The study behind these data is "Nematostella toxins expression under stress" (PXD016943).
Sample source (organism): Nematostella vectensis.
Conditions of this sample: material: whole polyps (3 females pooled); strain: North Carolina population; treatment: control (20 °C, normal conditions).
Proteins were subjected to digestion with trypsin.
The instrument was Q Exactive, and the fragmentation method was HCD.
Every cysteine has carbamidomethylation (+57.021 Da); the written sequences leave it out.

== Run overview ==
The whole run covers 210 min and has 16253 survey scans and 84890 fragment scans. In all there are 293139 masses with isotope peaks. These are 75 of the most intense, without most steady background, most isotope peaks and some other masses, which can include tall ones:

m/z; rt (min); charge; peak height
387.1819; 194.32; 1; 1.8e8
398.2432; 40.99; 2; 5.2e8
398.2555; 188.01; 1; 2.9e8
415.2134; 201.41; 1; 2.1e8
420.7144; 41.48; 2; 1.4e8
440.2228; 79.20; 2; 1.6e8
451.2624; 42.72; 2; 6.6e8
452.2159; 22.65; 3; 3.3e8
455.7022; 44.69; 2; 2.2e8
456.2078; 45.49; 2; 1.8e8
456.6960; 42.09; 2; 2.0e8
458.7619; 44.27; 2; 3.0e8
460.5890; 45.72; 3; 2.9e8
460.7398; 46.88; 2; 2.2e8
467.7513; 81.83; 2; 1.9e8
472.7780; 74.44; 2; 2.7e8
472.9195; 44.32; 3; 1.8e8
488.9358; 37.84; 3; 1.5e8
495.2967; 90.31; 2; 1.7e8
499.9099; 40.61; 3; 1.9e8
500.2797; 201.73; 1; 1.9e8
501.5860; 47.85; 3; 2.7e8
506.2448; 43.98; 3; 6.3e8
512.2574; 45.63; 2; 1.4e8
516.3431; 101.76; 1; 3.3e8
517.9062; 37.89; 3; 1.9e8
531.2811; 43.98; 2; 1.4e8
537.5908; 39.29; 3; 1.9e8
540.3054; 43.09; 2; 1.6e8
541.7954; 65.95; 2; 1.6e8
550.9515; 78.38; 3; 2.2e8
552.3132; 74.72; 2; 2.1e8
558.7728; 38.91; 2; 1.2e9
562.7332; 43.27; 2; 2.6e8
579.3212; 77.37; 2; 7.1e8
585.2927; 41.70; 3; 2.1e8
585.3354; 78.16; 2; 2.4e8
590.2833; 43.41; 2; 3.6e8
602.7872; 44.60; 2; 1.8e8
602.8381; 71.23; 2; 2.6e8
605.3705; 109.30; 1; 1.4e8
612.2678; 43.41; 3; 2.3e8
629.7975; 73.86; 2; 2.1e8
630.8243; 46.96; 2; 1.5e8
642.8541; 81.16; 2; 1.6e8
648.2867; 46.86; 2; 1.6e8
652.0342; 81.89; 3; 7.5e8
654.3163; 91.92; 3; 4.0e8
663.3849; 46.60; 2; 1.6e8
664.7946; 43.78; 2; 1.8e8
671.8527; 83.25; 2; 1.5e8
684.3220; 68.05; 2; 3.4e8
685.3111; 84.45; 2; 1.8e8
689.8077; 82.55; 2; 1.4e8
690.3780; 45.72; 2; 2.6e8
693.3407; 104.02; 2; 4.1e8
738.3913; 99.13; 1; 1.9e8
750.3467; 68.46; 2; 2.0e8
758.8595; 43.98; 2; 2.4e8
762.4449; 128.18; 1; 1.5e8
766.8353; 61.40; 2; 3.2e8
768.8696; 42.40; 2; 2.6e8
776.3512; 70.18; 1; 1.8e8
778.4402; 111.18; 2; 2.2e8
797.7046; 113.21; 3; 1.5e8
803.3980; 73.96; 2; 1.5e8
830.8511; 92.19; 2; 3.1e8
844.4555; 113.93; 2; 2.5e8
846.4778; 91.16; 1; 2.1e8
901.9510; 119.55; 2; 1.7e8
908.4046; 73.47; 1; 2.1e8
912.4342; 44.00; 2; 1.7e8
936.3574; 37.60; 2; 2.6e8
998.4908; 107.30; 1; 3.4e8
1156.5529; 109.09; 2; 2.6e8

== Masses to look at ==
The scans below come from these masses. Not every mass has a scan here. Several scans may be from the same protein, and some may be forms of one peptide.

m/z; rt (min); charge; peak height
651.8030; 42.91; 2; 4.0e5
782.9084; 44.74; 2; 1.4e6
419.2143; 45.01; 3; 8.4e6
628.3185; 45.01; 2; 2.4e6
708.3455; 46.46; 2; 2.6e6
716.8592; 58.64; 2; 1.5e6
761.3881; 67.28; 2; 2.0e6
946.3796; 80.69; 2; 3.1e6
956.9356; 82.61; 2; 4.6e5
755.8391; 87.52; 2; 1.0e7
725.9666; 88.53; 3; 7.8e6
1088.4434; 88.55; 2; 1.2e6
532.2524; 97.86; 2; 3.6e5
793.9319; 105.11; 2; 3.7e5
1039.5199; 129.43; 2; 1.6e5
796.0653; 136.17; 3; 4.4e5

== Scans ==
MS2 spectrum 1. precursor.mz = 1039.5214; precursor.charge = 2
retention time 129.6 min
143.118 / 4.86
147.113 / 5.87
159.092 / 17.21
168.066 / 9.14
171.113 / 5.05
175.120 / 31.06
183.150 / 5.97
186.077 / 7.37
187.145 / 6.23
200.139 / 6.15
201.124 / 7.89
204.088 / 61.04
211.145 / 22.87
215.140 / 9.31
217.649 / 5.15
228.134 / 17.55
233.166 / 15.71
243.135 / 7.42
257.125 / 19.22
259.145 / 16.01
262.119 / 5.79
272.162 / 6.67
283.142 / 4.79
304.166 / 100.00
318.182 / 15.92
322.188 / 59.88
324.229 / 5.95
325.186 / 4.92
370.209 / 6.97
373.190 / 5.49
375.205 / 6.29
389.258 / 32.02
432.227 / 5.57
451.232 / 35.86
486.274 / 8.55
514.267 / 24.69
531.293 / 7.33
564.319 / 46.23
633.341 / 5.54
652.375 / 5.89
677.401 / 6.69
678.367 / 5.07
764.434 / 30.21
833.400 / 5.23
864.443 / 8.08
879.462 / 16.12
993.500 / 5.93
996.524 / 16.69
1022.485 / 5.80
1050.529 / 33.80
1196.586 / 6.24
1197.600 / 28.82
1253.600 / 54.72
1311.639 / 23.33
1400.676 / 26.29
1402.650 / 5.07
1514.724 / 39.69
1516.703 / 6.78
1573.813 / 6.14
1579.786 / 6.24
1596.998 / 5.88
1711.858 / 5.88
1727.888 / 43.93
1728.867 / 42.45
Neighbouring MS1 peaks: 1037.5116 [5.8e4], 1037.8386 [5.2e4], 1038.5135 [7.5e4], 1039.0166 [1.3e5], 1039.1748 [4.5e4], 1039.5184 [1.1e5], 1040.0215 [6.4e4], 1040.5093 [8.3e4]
Leading candidate: none found

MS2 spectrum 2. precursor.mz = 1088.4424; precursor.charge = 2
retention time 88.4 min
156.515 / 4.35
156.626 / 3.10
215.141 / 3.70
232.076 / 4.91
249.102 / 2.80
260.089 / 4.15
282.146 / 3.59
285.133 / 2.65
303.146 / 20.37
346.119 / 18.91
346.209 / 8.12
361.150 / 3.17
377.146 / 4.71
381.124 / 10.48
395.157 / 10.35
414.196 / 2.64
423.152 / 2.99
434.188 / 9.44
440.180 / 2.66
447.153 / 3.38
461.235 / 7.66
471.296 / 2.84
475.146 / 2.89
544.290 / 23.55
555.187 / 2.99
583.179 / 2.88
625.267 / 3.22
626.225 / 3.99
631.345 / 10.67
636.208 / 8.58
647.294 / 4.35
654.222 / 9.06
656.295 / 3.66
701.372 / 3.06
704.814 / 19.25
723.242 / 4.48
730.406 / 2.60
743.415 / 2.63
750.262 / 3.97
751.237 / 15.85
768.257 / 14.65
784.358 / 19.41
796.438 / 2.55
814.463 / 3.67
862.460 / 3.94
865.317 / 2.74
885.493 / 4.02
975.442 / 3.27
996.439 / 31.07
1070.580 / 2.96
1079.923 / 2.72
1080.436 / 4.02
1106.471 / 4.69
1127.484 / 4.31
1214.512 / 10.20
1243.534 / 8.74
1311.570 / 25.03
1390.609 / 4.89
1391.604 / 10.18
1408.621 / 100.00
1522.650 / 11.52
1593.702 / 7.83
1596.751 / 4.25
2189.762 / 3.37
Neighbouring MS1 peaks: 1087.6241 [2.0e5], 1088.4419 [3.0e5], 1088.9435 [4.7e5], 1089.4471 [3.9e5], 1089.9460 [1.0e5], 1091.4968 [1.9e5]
Leading candidate: SDGYCANPPSMPDHNVMHF
Confidence: 99%
Fragment annotation:
ion	m/z
y2 +HF	303.146
y3 +M	434.188
y5 +NV	647.294
y6 +H	784.358
y8 +PD	996.439
y9 +M	1127.484
y10 +S	1214.512
y11 +P	1311.570
y11(2+)	656.295
y12 +P	1408.621
y12(2+)	704.814
y13 +N	1522.650
y14 +A	1593.702
b3 +SDG	260.089
b4 +Y	423.152
b5 +C	583.179
b6 +A	654.222
b7 +N	768.257
b8 +P	865.317
y12-18	1390.609
y12-17	1391.604
b6-18	636.208
b7-18	750.262
b7-17	751.237
a4	395.157
a5	555.187
a6	626.225
precursor-17(2+)	1079.923
CA internal	232.076
PPS internal	282.146
CAN internal	346.119
GYC internal	381.124
PPSMPD internal	625.267

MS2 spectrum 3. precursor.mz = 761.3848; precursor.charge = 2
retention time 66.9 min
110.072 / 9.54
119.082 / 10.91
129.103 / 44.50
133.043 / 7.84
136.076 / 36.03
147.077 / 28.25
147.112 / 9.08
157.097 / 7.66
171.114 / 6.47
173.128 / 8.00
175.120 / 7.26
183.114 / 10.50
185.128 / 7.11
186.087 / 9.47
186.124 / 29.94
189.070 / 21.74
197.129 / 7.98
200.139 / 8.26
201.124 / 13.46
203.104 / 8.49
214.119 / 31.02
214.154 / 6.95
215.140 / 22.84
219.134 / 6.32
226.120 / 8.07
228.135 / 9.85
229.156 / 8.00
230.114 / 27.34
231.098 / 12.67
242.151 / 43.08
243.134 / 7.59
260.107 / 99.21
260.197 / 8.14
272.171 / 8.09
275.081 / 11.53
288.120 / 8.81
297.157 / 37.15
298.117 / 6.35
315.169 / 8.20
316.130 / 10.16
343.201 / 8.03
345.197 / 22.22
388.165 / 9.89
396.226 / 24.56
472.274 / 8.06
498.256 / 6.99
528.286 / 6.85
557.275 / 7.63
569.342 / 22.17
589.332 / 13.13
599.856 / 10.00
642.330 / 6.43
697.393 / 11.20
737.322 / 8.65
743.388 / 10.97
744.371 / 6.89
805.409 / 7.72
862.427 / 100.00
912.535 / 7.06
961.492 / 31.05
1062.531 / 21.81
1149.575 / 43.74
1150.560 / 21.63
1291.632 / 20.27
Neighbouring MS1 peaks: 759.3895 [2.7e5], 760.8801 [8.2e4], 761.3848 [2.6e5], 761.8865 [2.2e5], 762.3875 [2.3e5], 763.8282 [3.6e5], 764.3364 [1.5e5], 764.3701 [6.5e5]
Leading candidate: MGALSTVGSEGSANLK
Confidence: 99%
Fragment annotation:
ion	m/z
y1 +K	147.112
y2 +L	260.197
y6	589.332
y8 +SE	805.409
y9 +G	862.427
y10 +V	961.492
y12 +ST	1149.575
b2 +MG	189.070
b3 +A	260.107
y1-18	129.103
b7-18	642.330
GAL internal	242.151

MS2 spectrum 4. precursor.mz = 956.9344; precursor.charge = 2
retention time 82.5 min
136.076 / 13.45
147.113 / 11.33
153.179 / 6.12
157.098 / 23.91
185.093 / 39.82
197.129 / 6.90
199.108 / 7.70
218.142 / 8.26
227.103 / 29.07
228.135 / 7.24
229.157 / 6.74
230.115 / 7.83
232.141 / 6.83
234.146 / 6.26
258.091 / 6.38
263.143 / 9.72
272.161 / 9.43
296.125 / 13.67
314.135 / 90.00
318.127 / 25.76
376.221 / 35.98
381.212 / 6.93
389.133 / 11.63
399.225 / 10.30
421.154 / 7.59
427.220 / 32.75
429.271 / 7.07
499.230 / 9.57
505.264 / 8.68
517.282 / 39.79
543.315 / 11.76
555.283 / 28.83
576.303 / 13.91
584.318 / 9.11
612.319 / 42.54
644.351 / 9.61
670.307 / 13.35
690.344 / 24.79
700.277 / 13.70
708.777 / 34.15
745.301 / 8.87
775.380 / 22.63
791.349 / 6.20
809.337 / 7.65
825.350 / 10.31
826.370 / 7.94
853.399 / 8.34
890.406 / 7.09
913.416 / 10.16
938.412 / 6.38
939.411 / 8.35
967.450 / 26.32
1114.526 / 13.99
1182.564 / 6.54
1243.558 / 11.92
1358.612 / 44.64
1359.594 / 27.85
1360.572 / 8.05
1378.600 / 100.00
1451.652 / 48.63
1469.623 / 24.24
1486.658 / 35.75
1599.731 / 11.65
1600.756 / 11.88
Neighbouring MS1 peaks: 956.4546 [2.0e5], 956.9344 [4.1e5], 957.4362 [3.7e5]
Leading candidate: SPELQDEFNYNAETQK
Confidence: 99%
Fragment annotation:
ion	m/z
y1 +K	147.113
y3 +TQ	376.221
y4 +E	505.264
y5 +A	576.303
y6 +N	690.344
y7 +Y	853.399
y8 +N	967.450
y9 +F	1114.526
y10 +E	1243.558
y12 +QD	1486.658
y13 +L	1599.731
y15(2+) +PE	913.416
b2 +SP	185.093
b3 +E	314.135
b4 +L	427.220
b5 +Q	555.283
b6 +D	670.307
y12-17	1469.623
b3-18	296.125
a2	157.098
a4	399.225
PE-28 internal	199.108
PE internal	227.103
TQ internal	230.115
imm(Y)	136.076

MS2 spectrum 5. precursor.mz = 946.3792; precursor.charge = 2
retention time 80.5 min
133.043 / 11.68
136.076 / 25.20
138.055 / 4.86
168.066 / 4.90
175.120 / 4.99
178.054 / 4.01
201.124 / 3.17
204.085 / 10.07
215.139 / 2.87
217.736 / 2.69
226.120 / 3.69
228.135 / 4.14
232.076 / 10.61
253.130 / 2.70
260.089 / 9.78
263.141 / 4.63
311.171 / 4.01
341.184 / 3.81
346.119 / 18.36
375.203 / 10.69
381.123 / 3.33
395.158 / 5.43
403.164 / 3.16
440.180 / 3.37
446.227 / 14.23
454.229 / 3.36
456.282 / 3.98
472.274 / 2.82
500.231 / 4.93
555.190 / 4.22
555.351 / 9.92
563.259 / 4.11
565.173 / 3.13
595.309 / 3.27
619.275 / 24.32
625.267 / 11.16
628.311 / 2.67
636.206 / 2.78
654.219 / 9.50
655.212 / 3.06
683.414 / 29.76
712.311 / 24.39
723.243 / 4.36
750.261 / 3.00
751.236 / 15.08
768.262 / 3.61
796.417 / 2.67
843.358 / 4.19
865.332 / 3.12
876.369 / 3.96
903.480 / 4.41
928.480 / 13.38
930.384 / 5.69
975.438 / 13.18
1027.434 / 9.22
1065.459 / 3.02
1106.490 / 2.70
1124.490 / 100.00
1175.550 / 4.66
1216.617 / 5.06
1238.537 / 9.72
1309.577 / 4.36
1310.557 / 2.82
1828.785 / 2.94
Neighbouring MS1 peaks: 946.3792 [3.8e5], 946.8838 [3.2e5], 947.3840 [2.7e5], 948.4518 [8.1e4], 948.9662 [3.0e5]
Relative to scan 2, this peptide measures about 284.13 Da lighter. The peaks in common include scan 2's b3, b6 and b7. Shifted by that mass: that scan's y6 to 500.231 (y4 here), y8 to 712.311 (y6 here), y9 to 843.358 (y7 here), y10 to 930.384 (y8 here), y11 to 1027.434 (y9 here).
Leading candidate: SDGYCANPPSMPDHNVM
Confidence: 99%
Fragment annotation:
ion	m/z
y4	500.231
y6 +PD	712.311
y7 +M	843.358
y8 +S	930.384
y9 +P	1027.434
y10 +P	1124.490
y11 +N	1238.537
y12 +A	1309.577
b3 +SDG	260.089
b6 +YCA	654.219
b7 +N	768.262
y10-18	1106.490
b5-18	565.173
b6-18	636.206
b7-18	750.261
b7-17	751.236
CA internal	232.076
CAN internal	346.119
GYC internal	381.123
PDHNV internal	563.259
PPSMPD internal	625.267
imm(C(cam))	133.043
imm(Y)	136.076

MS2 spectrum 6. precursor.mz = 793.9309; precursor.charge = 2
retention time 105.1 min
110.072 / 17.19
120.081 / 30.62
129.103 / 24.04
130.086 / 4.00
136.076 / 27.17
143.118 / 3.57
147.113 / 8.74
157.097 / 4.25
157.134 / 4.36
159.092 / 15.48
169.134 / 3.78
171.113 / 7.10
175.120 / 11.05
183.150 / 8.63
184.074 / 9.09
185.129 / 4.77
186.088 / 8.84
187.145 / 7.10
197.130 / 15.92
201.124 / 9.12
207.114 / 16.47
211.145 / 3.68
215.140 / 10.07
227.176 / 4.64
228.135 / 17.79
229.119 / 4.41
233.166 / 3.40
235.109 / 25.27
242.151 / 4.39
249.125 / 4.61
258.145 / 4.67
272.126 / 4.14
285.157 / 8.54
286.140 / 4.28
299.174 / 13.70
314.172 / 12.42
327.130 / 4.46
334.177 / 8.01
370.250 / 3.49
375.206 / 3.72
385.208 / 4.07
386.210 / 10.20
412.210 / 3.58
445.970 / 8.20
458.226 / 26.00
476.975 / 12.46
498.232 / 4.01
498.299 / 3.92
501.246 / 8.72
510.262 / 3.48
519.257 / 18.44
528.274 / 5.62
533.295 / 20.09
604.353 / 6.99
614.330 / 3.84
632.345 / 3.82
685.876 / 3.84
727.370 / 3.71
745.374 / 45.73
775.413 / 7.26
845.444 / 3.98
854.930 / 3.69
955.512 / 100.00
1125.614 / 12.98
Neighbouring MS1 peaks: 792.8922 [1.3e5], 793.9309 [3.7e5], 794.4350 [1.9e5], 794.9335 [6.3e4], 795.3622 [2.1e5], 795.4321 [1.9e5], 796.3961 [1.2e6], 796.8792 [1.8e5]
Leading candidate: SFVQGIPIPDSGIEK
Confidence: 99%
Fragment annotation:
ion	m/z
y1 +K	147.113
y5	533.295
y7 +PD	745.374
y9 +PI	955.512
y11 +GI	1125.614
b2 +SF	235.109
b3 +V	334.177
b5 +QG	519.257
b6 +I	632.345
y1-18	129.103
y1-17	130.086
y2-18	258.145
y7-18	727.370
b5-18	501.246
b6-18	614.330
a2	207.114
GI-28 internal	143.118
GI internal	171.113
IP-28 internal	183.150
QG internal	186.088
IP internal	211.145
VQ internal	228.135
VQG internal	285.157
QGI internal	299.174
FVQ internal	375.206
imm(F)	120.081

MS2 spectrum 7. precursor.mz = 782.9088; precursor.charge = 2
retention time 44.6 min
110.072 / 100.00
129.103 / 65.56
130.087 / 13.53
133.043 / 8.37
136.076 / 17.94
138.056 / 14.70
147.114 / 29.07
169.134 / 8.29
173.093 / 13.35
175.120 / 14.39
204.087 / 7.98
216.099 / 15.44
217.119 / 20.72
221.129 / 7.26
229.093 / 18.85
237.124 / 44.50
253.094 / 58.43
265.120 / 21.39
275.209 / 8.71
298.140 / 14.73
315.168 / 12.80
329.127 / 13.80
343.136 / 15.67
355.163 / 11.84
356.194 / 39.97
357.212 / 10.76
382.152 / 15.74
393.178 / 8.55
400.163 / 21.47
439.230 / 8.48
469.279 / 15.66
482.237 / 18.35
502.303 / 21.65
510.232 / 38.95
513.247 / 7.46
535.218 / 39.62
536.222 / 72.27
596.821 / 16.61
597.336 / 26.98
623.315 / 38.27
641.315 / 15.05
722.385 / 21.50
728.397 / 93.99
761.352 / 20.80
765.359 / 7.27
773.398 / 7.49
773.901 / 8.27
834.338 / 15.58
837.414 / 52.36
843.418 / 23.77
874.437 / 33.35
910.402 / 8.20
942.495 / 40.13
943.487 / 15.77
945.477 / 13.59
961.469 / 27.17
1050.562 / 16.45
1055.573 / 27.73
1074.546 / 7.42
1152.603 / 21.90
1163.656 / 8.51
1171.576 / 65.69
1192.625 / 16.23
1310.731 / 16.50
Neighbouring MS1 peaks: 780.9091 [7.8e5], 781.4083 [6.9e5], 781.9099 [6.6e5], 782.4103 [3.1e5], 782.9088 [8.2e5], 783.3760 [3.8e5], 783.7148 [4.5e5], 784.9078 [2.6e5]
Leading candidate: TAAEHLVDPEQQVK
Confidence: 99%
Fragment annotation:
ion	m/z
y1 +K	147.114
y4 +QQV	502.303
y6 +PE	728.397
y7 +D	843.418
y8 +V	942.495
y9 +L	1055.573
y10 +H	1192.625
y10(2+)	596.821
b2 +TA	173.093
b5 +AEH	510.232
b6 +L	623.315
b7 +V	722.385
b8 +D	837.414
y1-18	129.103
y1-17	130.087
y3-17	357.212
b4-18	355.163
a5	482.237
precursor-18(2+)	773.901
QQV internal	356.194
imm(H)	110.072

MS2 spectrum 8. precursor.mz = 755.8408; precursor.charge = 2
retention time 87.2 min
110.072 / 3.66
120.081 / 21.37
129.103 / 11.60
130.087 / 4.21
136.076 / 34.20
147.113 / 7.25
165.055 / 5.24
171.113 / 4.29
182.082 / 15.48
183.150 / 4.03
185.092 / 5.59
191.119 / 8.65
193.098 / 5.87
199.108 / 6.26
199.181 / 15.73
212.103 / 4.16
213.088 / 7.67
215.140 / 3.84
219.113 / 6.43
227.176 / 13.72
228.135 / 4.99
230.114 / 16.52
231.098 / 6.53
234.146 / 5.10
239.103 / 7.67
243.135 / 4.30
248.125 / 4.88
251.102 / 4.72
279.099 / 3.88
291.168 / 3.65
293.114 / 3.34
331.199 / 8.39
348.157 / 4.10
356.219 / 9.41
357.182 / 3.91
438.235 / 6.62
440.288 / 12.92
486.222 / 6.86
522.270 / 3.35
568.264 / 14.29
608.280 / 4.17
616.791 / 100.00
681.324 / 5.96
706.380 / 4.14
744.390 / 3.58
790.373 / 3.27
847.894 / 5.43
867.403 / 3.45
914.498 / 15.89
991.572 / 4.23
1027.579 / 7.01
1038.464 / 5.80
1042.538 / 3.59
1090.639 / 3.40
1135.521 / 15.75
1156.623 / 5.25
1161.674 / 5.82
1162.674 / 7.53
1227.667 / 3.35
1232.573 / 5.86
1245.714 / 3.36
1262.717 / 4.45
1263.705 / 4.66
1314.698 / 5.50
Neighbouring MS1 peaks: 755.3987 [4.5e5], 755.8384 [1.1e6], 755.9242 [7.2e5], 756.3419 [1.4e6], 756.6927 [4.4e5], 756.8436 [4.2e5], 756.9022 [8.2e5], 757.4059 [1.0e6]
Leading candidate: YDPPGNWGGEFGSK
Confidence: 99%
Fragment annotation:
ion	m/z
y1 +K	147.113
y2 +S	234.146
y3 +G	291.168
y4 +F	438.235
y7 +GGE	681.324
y8 +W	867.403
y10 +GN	1038.464
y11 +P	1135.521
y11(2+)	568.264
y12 +P	1232.573
y12(2+)	616.791
b2 +YD	279.099
y1-18	129.103
y1-17	130.087
y12-17(2+)	608.280
a2	251.102
a3	348.157
DP-28 internal	185.092
DP internal	213.088
imm(F)	120.081
imm(Y)	136.076

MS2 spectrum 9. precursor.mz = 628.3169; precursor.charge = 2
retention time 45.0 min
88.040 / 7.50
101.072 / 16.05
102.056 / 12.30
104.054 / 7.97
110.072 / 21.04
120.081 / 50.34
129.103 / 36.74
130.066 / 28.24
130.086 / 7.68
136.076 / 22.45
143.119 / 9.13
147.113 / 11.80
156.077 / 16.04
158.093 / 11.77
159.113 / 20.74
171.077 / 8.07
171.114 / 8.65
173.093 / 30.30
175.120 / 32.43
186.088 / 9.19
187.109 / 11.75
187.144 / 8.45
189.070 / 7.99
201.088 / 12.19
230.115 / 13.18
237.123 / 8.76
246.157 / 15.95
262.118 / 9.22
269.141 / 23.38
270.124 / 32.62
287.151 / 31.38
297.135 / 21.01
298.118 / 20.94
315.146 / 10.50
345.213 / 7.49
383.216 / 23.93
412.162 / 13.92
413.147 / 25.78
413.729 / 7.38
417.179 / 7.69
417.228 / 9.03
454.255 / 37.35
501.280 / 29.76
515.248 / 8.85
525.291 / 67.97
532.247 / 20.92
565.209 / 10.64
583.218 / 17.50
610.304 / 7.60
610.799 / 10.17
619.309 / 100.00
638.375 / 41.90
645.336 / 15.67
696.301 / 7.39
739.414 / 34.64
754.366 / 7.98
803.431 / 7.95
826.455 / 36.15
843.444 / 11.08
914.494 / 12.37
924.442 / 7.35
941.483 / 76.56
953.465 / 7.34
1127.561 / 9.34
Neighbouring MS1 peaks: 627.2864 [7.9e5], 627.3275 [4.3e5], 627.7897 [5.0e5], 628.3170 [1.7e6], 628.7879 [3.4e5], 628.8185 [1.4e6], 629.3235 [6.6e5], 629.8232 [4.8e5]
Leading candidate: QWDSTLAAHAR
Confidence: 99%
Fragment annotation:
ion	m/z
y1 +R	175.120
y2 +A	246.157
y3 +H	383.216
y4 +A	454.255
y5 +A	525.291
y6 +L	638.375
y8 +ST	826.455
y8(2+)	413.729
y9 +D	941.483
y10 +W	1127.561
b2 +QW	315.146
y1-17	158.093
b2-18	297.135
b2-17	298.118
b3-18	412.162
b3-17	413.147
a1	101.072
a2	287.151
precursor-18(2+)	619.309
imm(D)	88.040
imm(H)	110.072

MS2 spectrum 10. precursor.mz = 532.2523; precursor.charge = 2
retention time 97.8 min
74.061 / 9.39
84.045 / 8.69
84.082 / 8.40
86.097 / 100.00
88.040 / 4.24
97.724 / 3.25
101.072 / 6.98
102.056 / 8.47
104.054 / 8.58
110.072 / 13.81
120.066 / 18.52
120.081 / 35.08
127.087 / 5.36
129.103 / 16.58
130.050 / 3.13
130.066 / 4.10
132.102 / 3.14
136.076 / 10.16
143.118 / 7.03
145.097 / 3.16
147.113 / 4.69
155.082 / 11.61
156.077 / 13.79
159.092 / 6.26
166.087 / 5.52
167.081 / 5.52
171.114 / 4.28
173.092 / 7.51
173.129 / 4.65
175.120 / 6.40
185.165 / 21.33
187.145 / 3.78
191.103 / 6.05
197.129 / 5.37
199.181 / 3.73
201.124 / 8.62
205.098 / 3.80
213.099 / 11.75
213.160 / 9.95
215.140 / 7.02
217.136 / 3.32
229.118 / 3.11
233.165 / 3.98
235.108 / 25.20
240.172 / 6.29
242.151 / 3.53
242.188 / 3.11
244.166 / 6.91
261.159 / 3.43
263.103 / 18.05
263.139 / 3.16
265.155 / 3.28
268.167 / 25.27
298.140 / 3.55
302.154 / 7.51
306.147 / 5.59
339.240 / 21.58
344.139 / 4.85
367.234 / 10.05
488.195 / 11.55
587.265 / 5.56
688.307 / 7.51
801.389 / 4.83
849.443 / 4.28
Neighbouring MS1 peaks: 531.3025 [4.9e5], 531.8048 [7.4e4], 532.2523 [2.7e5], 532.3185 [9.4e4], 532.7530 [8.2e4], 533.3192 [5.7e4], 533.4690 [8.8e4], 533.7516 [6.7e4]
Leading candidate: DFLTVGSMGH
Confidence: 99%
Fragment annotation:
ion	m/z
y1 +H	156.077
y2 +G	213.099
y3 +M	344.139
y5 +GS	488.195
y6 +V	587.265
y7 +T	688.307
y8 +L	801.389
b2 +DF	263.103
a1	88.040
a2	235.108
TV-28 internal	173.129
LT-28 internal	187.145
LT-18 internal	197.129
TV internal	201.124
LT internal	215.140
FL-28 internal	233.165
FL internal	261.159
imm(T)	74.061
imm(L/I)	86.097
imm(M)	104.054
imm(H)	110.072
imm(F)	120.081

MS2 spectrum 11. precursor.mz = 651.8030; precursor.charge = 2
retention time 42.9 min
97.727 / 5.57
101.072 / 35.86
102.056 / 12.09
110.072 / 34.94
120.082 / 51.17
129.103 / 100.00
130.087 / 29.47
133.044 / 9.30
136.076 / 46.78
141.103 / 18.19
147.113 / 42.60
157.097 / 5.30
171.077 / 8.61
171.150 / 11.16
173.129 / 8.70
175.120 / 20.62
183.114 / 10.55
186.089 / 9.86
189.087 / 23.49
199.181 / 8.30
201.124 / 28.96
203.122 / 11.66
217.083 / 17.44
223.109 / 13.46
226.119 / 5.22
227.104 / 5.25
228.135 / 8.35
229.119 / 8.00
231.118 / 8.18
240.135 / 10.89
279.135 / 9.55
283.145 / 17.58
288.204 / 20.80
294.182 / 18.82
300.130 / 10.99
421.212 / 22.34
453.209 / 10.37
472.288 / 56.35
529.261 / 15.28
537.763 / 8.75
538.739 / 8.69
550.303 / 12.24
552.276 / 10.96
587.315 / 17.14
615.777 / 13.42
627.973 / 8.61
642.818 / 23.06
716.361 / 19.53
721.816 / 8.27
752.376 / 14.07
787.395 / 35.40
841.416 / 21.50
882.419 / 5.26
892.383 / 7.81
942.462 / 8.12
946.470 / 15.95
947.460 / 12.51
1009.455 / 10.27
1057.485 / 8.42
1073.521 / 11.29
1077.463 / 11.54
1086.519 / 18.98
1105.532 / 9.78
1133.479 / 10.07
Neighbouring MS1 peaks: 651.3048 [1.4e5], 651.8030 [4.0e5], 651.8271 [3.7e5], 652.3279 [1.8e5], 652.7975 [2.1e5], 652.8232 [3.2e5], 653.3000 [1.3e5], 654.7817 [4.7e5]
Leading candidate: SEGGGQAEDPLSR
Confidence: 99%
Fragment annotation:
ion	m/z
y1 +R	175.120
y4 +PLS	472.288
y5 +D	587.315
y6 +E	716.361
y7 +A	787.395
y11	1086.519
b2 +SE	217.083
a2	189.087
imm(Q)	101.072
imm(E)	102.056

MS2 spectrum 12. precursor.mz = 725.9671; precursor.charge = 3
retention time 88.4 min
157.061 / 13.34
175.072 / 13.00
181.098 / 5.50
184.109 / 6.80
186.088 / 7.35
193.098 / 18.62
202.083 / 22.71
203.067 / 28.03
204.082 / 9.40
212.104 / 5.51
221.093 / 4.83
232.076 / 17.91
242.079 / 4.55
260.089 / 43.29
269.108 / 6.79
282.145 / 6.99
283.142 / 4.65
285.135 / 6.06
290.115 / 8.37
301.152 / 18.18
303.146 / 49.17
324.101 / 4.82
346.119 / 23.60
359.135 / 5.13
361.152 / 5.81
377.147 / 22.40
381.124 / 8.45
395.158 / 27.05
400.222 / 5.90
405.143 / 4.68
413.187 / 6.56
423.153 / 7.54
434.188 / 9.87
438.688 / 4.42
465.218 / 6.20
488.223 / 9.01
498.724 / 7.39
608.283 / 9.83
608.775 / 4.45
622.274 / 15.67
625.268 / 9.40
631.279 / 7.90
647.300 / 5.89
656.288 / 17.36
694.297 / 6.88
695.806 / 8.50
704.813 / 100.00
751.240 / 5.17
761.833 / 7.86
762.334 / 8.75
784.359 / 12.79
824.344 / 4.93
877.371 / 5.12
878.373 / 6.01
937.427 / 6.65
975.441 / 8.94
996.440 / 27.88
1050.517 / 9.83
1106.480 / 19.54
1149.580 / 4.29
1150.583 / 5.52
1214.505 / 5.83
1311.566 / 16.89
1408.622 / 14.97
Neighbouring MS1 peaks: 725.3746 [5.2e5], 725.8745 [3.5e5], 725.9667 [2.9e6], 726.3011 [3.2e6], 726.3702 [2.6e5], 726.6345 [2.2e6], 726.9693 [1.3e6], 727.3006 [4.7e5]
The same neutral mass as scan 2, in a different charge state and at about the same time. The peaks in common include that scan's y5, y6, y8, y10, y11, y11(2+), y12 and y12(2+).
Leading candidate: SDGYCANPPSMPDHNVMHF
Confidence: 99%
Fragment annotation:
ion	m/z
y2 +HF	303.146
y3 +M	434.188
y5 +NV	647.300
y6 +H	784.359
y8 +PD	996.440
y8(2+)	498.724
y10 +SM	1214.505
y11 +P	1311.566
y11(2+)	656.288
y12 +P	1408.622
y12(2+)	704.813
y13(2+) +N	761.833
y15(2+) +CA	877.371
b2 +SD	203.067
b3 +G	260.089
b4 +Y	423.153
y2-18	285.135
y12-18(2+)	695.806
b3-18	242.079
b4-18	405.143
b7-17	751.240
a2	175.072
a4	395.158
NP-28 internal	184.109
AN internal	186.088
GY-28 internal	193.098
CA-28 internal	204.082
NP internal	212.104
GY internal	221.093
CA internal	232.076
MH internal	269.108
PPS internal	282.145
ANP internal	283.142
YC internal	324.101
CAN internal	346.119
GYC internal	381.124
PPSM internal	413.187
PPSMPD internal	625.268
PDHNVM internal	694.297
y13(2+) isotope	762.334

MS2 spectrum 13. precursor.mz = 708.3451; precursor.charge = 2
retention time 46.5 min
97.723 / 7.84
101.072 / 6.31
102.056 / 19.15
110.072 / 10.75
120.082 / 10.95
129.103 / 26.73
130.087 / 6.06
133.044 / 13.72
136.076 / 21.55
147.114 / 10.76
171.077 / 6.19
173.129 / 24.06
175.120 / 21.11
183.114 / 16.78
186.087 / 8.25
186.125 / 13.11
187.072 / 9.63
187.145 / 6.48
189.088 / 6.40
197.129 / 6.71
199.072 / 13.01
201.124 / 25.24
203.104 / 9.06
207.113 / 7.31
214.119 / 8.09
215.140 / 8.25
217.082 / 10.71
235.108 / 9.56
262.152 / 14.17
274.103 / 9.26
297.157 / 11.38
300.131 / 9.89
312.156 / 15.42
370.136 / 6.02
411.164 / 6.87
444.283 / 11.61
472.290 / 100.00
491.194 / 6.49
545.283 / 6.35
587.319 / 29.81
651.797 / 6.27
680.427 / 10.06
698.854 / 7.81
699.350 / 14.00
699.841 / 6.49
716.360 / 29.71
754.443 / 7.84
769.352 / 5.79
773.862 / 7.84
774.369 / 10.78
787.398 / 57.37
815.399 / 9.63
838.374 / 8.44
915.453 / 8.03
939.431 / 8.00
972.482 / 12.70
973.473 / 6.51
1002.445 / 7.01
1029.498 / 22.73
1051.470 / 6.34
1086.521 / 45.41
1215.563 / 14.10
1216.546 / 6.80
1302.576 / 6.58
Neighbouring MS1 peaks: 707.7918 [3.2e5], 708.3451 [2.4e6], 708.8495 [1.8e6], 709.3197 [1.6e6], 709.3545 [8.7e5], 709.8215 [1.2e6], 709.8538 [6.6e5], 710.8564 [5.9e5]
Against scan 11, this peptide measures about 113.08 Da heavier. Recurring here: that scan's y1, y4, y5, y6, y7 and y11.
Leading candidate: LSEGGGQAEDPLSR
Confidence: 99%
Fragment annotation:
ion	m/z
y1 +R	175.120
y2 +S	262.152
y4 +PL	472.290
y5 +D	587.319
y6 +E	716.360
y7 +A	787.398
y8 +Q	915.453
y9 +G	972.482
y10 +G	1029.498
y11 +G	1086.521
y12 +E	1215.563
y13(2+) +S	651.797
b2 +LS	201.124
b2-18	183.114
b3-18	312.156
a2	173.129
GQ internal	186.087
EG internal	187.072
SE-28 internal	189.088
SE-18 internal	199.072
SE internal	217.082
SEG internal	274.103
GGGQ internal	300.131
imm(Q)	101.072
imm(E)	102.056

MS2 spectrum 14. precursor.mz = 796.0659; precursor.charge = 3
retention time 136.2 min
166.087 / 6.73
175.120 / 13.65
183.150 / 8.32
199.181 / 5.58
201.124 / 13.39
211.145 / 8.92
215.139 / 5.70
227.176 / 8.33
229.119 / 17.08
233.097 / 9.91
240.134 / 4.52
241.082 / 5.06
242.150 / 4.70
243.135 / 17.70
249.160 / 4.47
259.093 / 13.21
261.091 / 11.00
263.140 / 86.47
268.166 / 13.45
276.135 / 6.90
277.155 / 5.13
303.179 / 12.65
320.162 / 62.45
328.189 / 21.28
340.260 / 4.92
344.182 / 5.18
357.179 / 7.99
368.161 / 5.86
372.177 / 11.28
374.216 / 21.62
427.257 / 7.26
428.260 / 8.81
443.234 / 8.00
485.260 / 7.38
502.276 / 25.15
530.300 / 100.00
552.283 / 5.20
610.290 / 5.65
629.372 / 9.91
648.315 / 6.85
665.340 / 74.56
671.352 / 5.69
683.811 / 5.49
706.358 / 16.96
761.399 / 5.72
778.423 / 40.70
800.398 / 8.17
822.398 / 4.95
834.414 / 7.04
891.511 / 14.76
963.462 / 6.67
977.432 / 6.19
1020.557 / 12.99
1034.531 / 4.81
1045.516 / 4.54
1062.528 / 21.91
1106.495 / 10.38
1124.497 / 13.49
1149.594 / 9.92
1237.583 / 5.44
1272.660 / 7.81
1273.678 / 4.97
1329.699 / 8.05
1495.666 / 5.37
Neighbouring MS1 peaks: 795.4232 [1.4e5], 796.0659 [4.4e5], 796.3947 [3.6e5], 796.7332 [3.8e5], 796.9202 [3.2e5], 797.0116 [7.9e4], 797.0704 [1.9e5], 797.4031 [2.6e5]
Leading candidate: EMISKDDASFLEELLYQAQR
Confidence: 99%
Fragment annotation:
ion	m/z
y1 +R	175.120
y2 +Q	303.179
y3 +A	374.216
y4 +Q	502.276
y5 +Y	665.340
y6 +L	778.423
y7 +L	891.511
y8 +E	1020.557
y9 +E	1149.594
b2 +EM	261.091
b9	977.432
b10 +F	1124.497
b11 +L	1237.583
b12(2+) +E	683.811
b13 +E	1495.666
y5-17	648.315
y6-17	761.399
b10-18	1106.495
b11-18(2+)	610.290
a2	233.097
LEE internal	372.177
LEEL internal	485.260

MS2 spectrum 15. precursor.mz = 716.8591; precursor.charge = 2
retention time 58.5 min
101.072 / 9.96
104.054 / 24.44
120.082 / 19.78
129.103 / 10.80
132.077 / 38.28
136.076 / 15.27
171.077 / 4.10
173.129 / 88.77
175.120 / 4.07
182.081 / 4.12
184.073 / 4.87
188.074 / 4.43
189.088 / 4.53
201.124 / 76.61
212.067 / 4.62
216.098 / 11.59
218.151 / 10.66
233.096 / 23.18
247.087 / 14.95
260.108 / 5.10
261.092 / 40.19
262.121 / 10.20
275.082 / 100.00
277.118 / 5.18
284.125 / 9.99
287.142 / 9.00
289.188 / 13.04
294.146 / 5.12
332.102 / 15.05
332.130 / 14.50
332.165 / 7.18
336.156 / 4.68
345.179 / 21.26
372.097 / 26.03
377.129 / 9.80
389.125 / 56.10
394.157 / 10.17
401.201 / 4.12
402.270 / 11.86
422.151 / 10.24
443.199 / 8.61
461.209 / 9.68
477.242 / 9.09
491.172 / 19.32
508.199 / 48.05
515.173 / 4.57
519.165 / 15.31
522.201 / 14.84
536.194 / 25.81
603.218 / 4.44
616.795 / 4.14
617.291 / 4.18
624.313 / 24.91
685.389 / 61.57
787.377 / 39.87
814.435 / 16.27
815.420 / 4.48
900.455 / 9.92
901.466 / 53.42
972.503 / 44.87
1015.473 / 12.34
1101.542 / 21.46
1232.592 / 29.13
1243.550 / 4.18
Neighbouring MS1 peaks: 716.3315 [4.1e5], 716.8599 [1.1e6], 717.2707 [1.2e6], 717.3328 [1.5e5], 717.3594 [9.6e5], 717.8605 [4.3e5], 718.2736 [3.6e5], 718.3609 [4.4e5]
Leading candidate: TVMEASEPADIAAK
Confidence: 99%
Fragment annotation:
ion	m/z
y2 +AK	218.151
y3 +A	289.188
y4 +I	402.270
y7 +PAD	685.389
y8 +E	814.435
y9 +S	901.466
y10 +A	972.503
y11 +E	1101.542
y12 +M	1232.592
y12(2+)	616.795
b2 +TV	201.124
b3 +M	332.165
b4 +E	461.209
y1-18	129.103
b4-18	443.199
a2	173.129
PAD internal	284.125
MEA internal	332.130
imm(M)	104.054
y12(2+) isotope	617.291

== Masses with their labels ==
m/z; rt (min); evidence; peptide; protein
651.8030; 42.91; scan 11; SEGGGQAEDPLSR; Aprataxin and PNK-like factor (A7RZU3)
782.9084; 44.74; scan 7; TAAEHLVDPEQQVK; 2-hydroxyacyl-CoA lyase 2 (A7S9N4)
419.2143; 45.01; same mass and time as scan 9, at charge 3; QWDSTLAAHAR; SCP domain-containing protein (A7SJW5)
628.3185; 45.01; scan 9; QWDSTLAAHAR; SCP domain-containing protein (A7SJW5)
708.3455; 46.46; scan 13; LSEGGGQAEDPLSR; Aprataxin and PNK-like factor (A7RZU3)
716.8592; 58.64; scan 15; TVMEASEPADIAAK; 2-hydroxyacyl-CoA lyase 2 (A7S9N4)
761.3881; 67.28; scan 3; MGALSTVGSEGSANLK; 2-hydroxyacyl-CoA lyase 2 (A7S9N4)
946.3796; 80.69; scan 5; SDGYCANPPSMPDHNVM; SCP domain-containing protein (A7SJW5)
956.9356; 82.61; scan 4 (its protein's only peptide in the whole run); SPELQDEFNYNAETQK; AH domain-containing protein (A7RFY9) (rests on one peptide)
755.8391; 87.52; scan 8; YDPPGNWGGEFGSK; SCP domain-containing protein (A7SJW5)
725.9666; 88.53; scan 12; SDGYCANPPSMPDHNVMHF; SCP domain-containing protein (A7SJW5)
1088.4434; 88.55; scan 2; SDGYCANPPSMPDHNVMHF; SCP domain-containing protein (A7SJW5)
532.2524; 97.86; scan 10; DFLTVGSMGH; 2-hydroxyacyl-CoA lyase 2 (A7S9N4)
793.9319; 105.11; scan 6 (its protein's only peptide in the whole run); SFVQGIPIPDSGIEK; Diphosphomevalonate decarboxylase (A7SHV3) (rests on one peptide)
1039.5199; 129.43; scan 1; no label; -
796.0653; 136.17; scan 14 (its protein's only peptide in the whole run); EMISKDDASFLEELLYQAQR; DED domain-containing protein (A7SPA6) (rests on one peptide)

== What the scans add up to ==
- Scans 2, 5, 8, 9 and 12: 4 peptides of SCP domain-containing protein (NEMVEDRAFT_v1g120998, A7SJW5). These scans cover residues 22-32, 84-102 and 126-139 of its 142 residues.
- Scans 3, 7, 10 and 15: 4 peptides of 2-hydroxyacyl-CoA lyase 2 (NEMVEDRAFT_v1g168076, A7S9N4). These scans cover residues 41-54, 299-308, 338-353 and 390-403 of its 450 residues.
- Scans 11 and 13: 2 peptides of Aprataxin and PNK-like factor (NEMVEDRAFT_v1g204602, A7RZU3). These scans cover residues 392-405 of its 597 residues.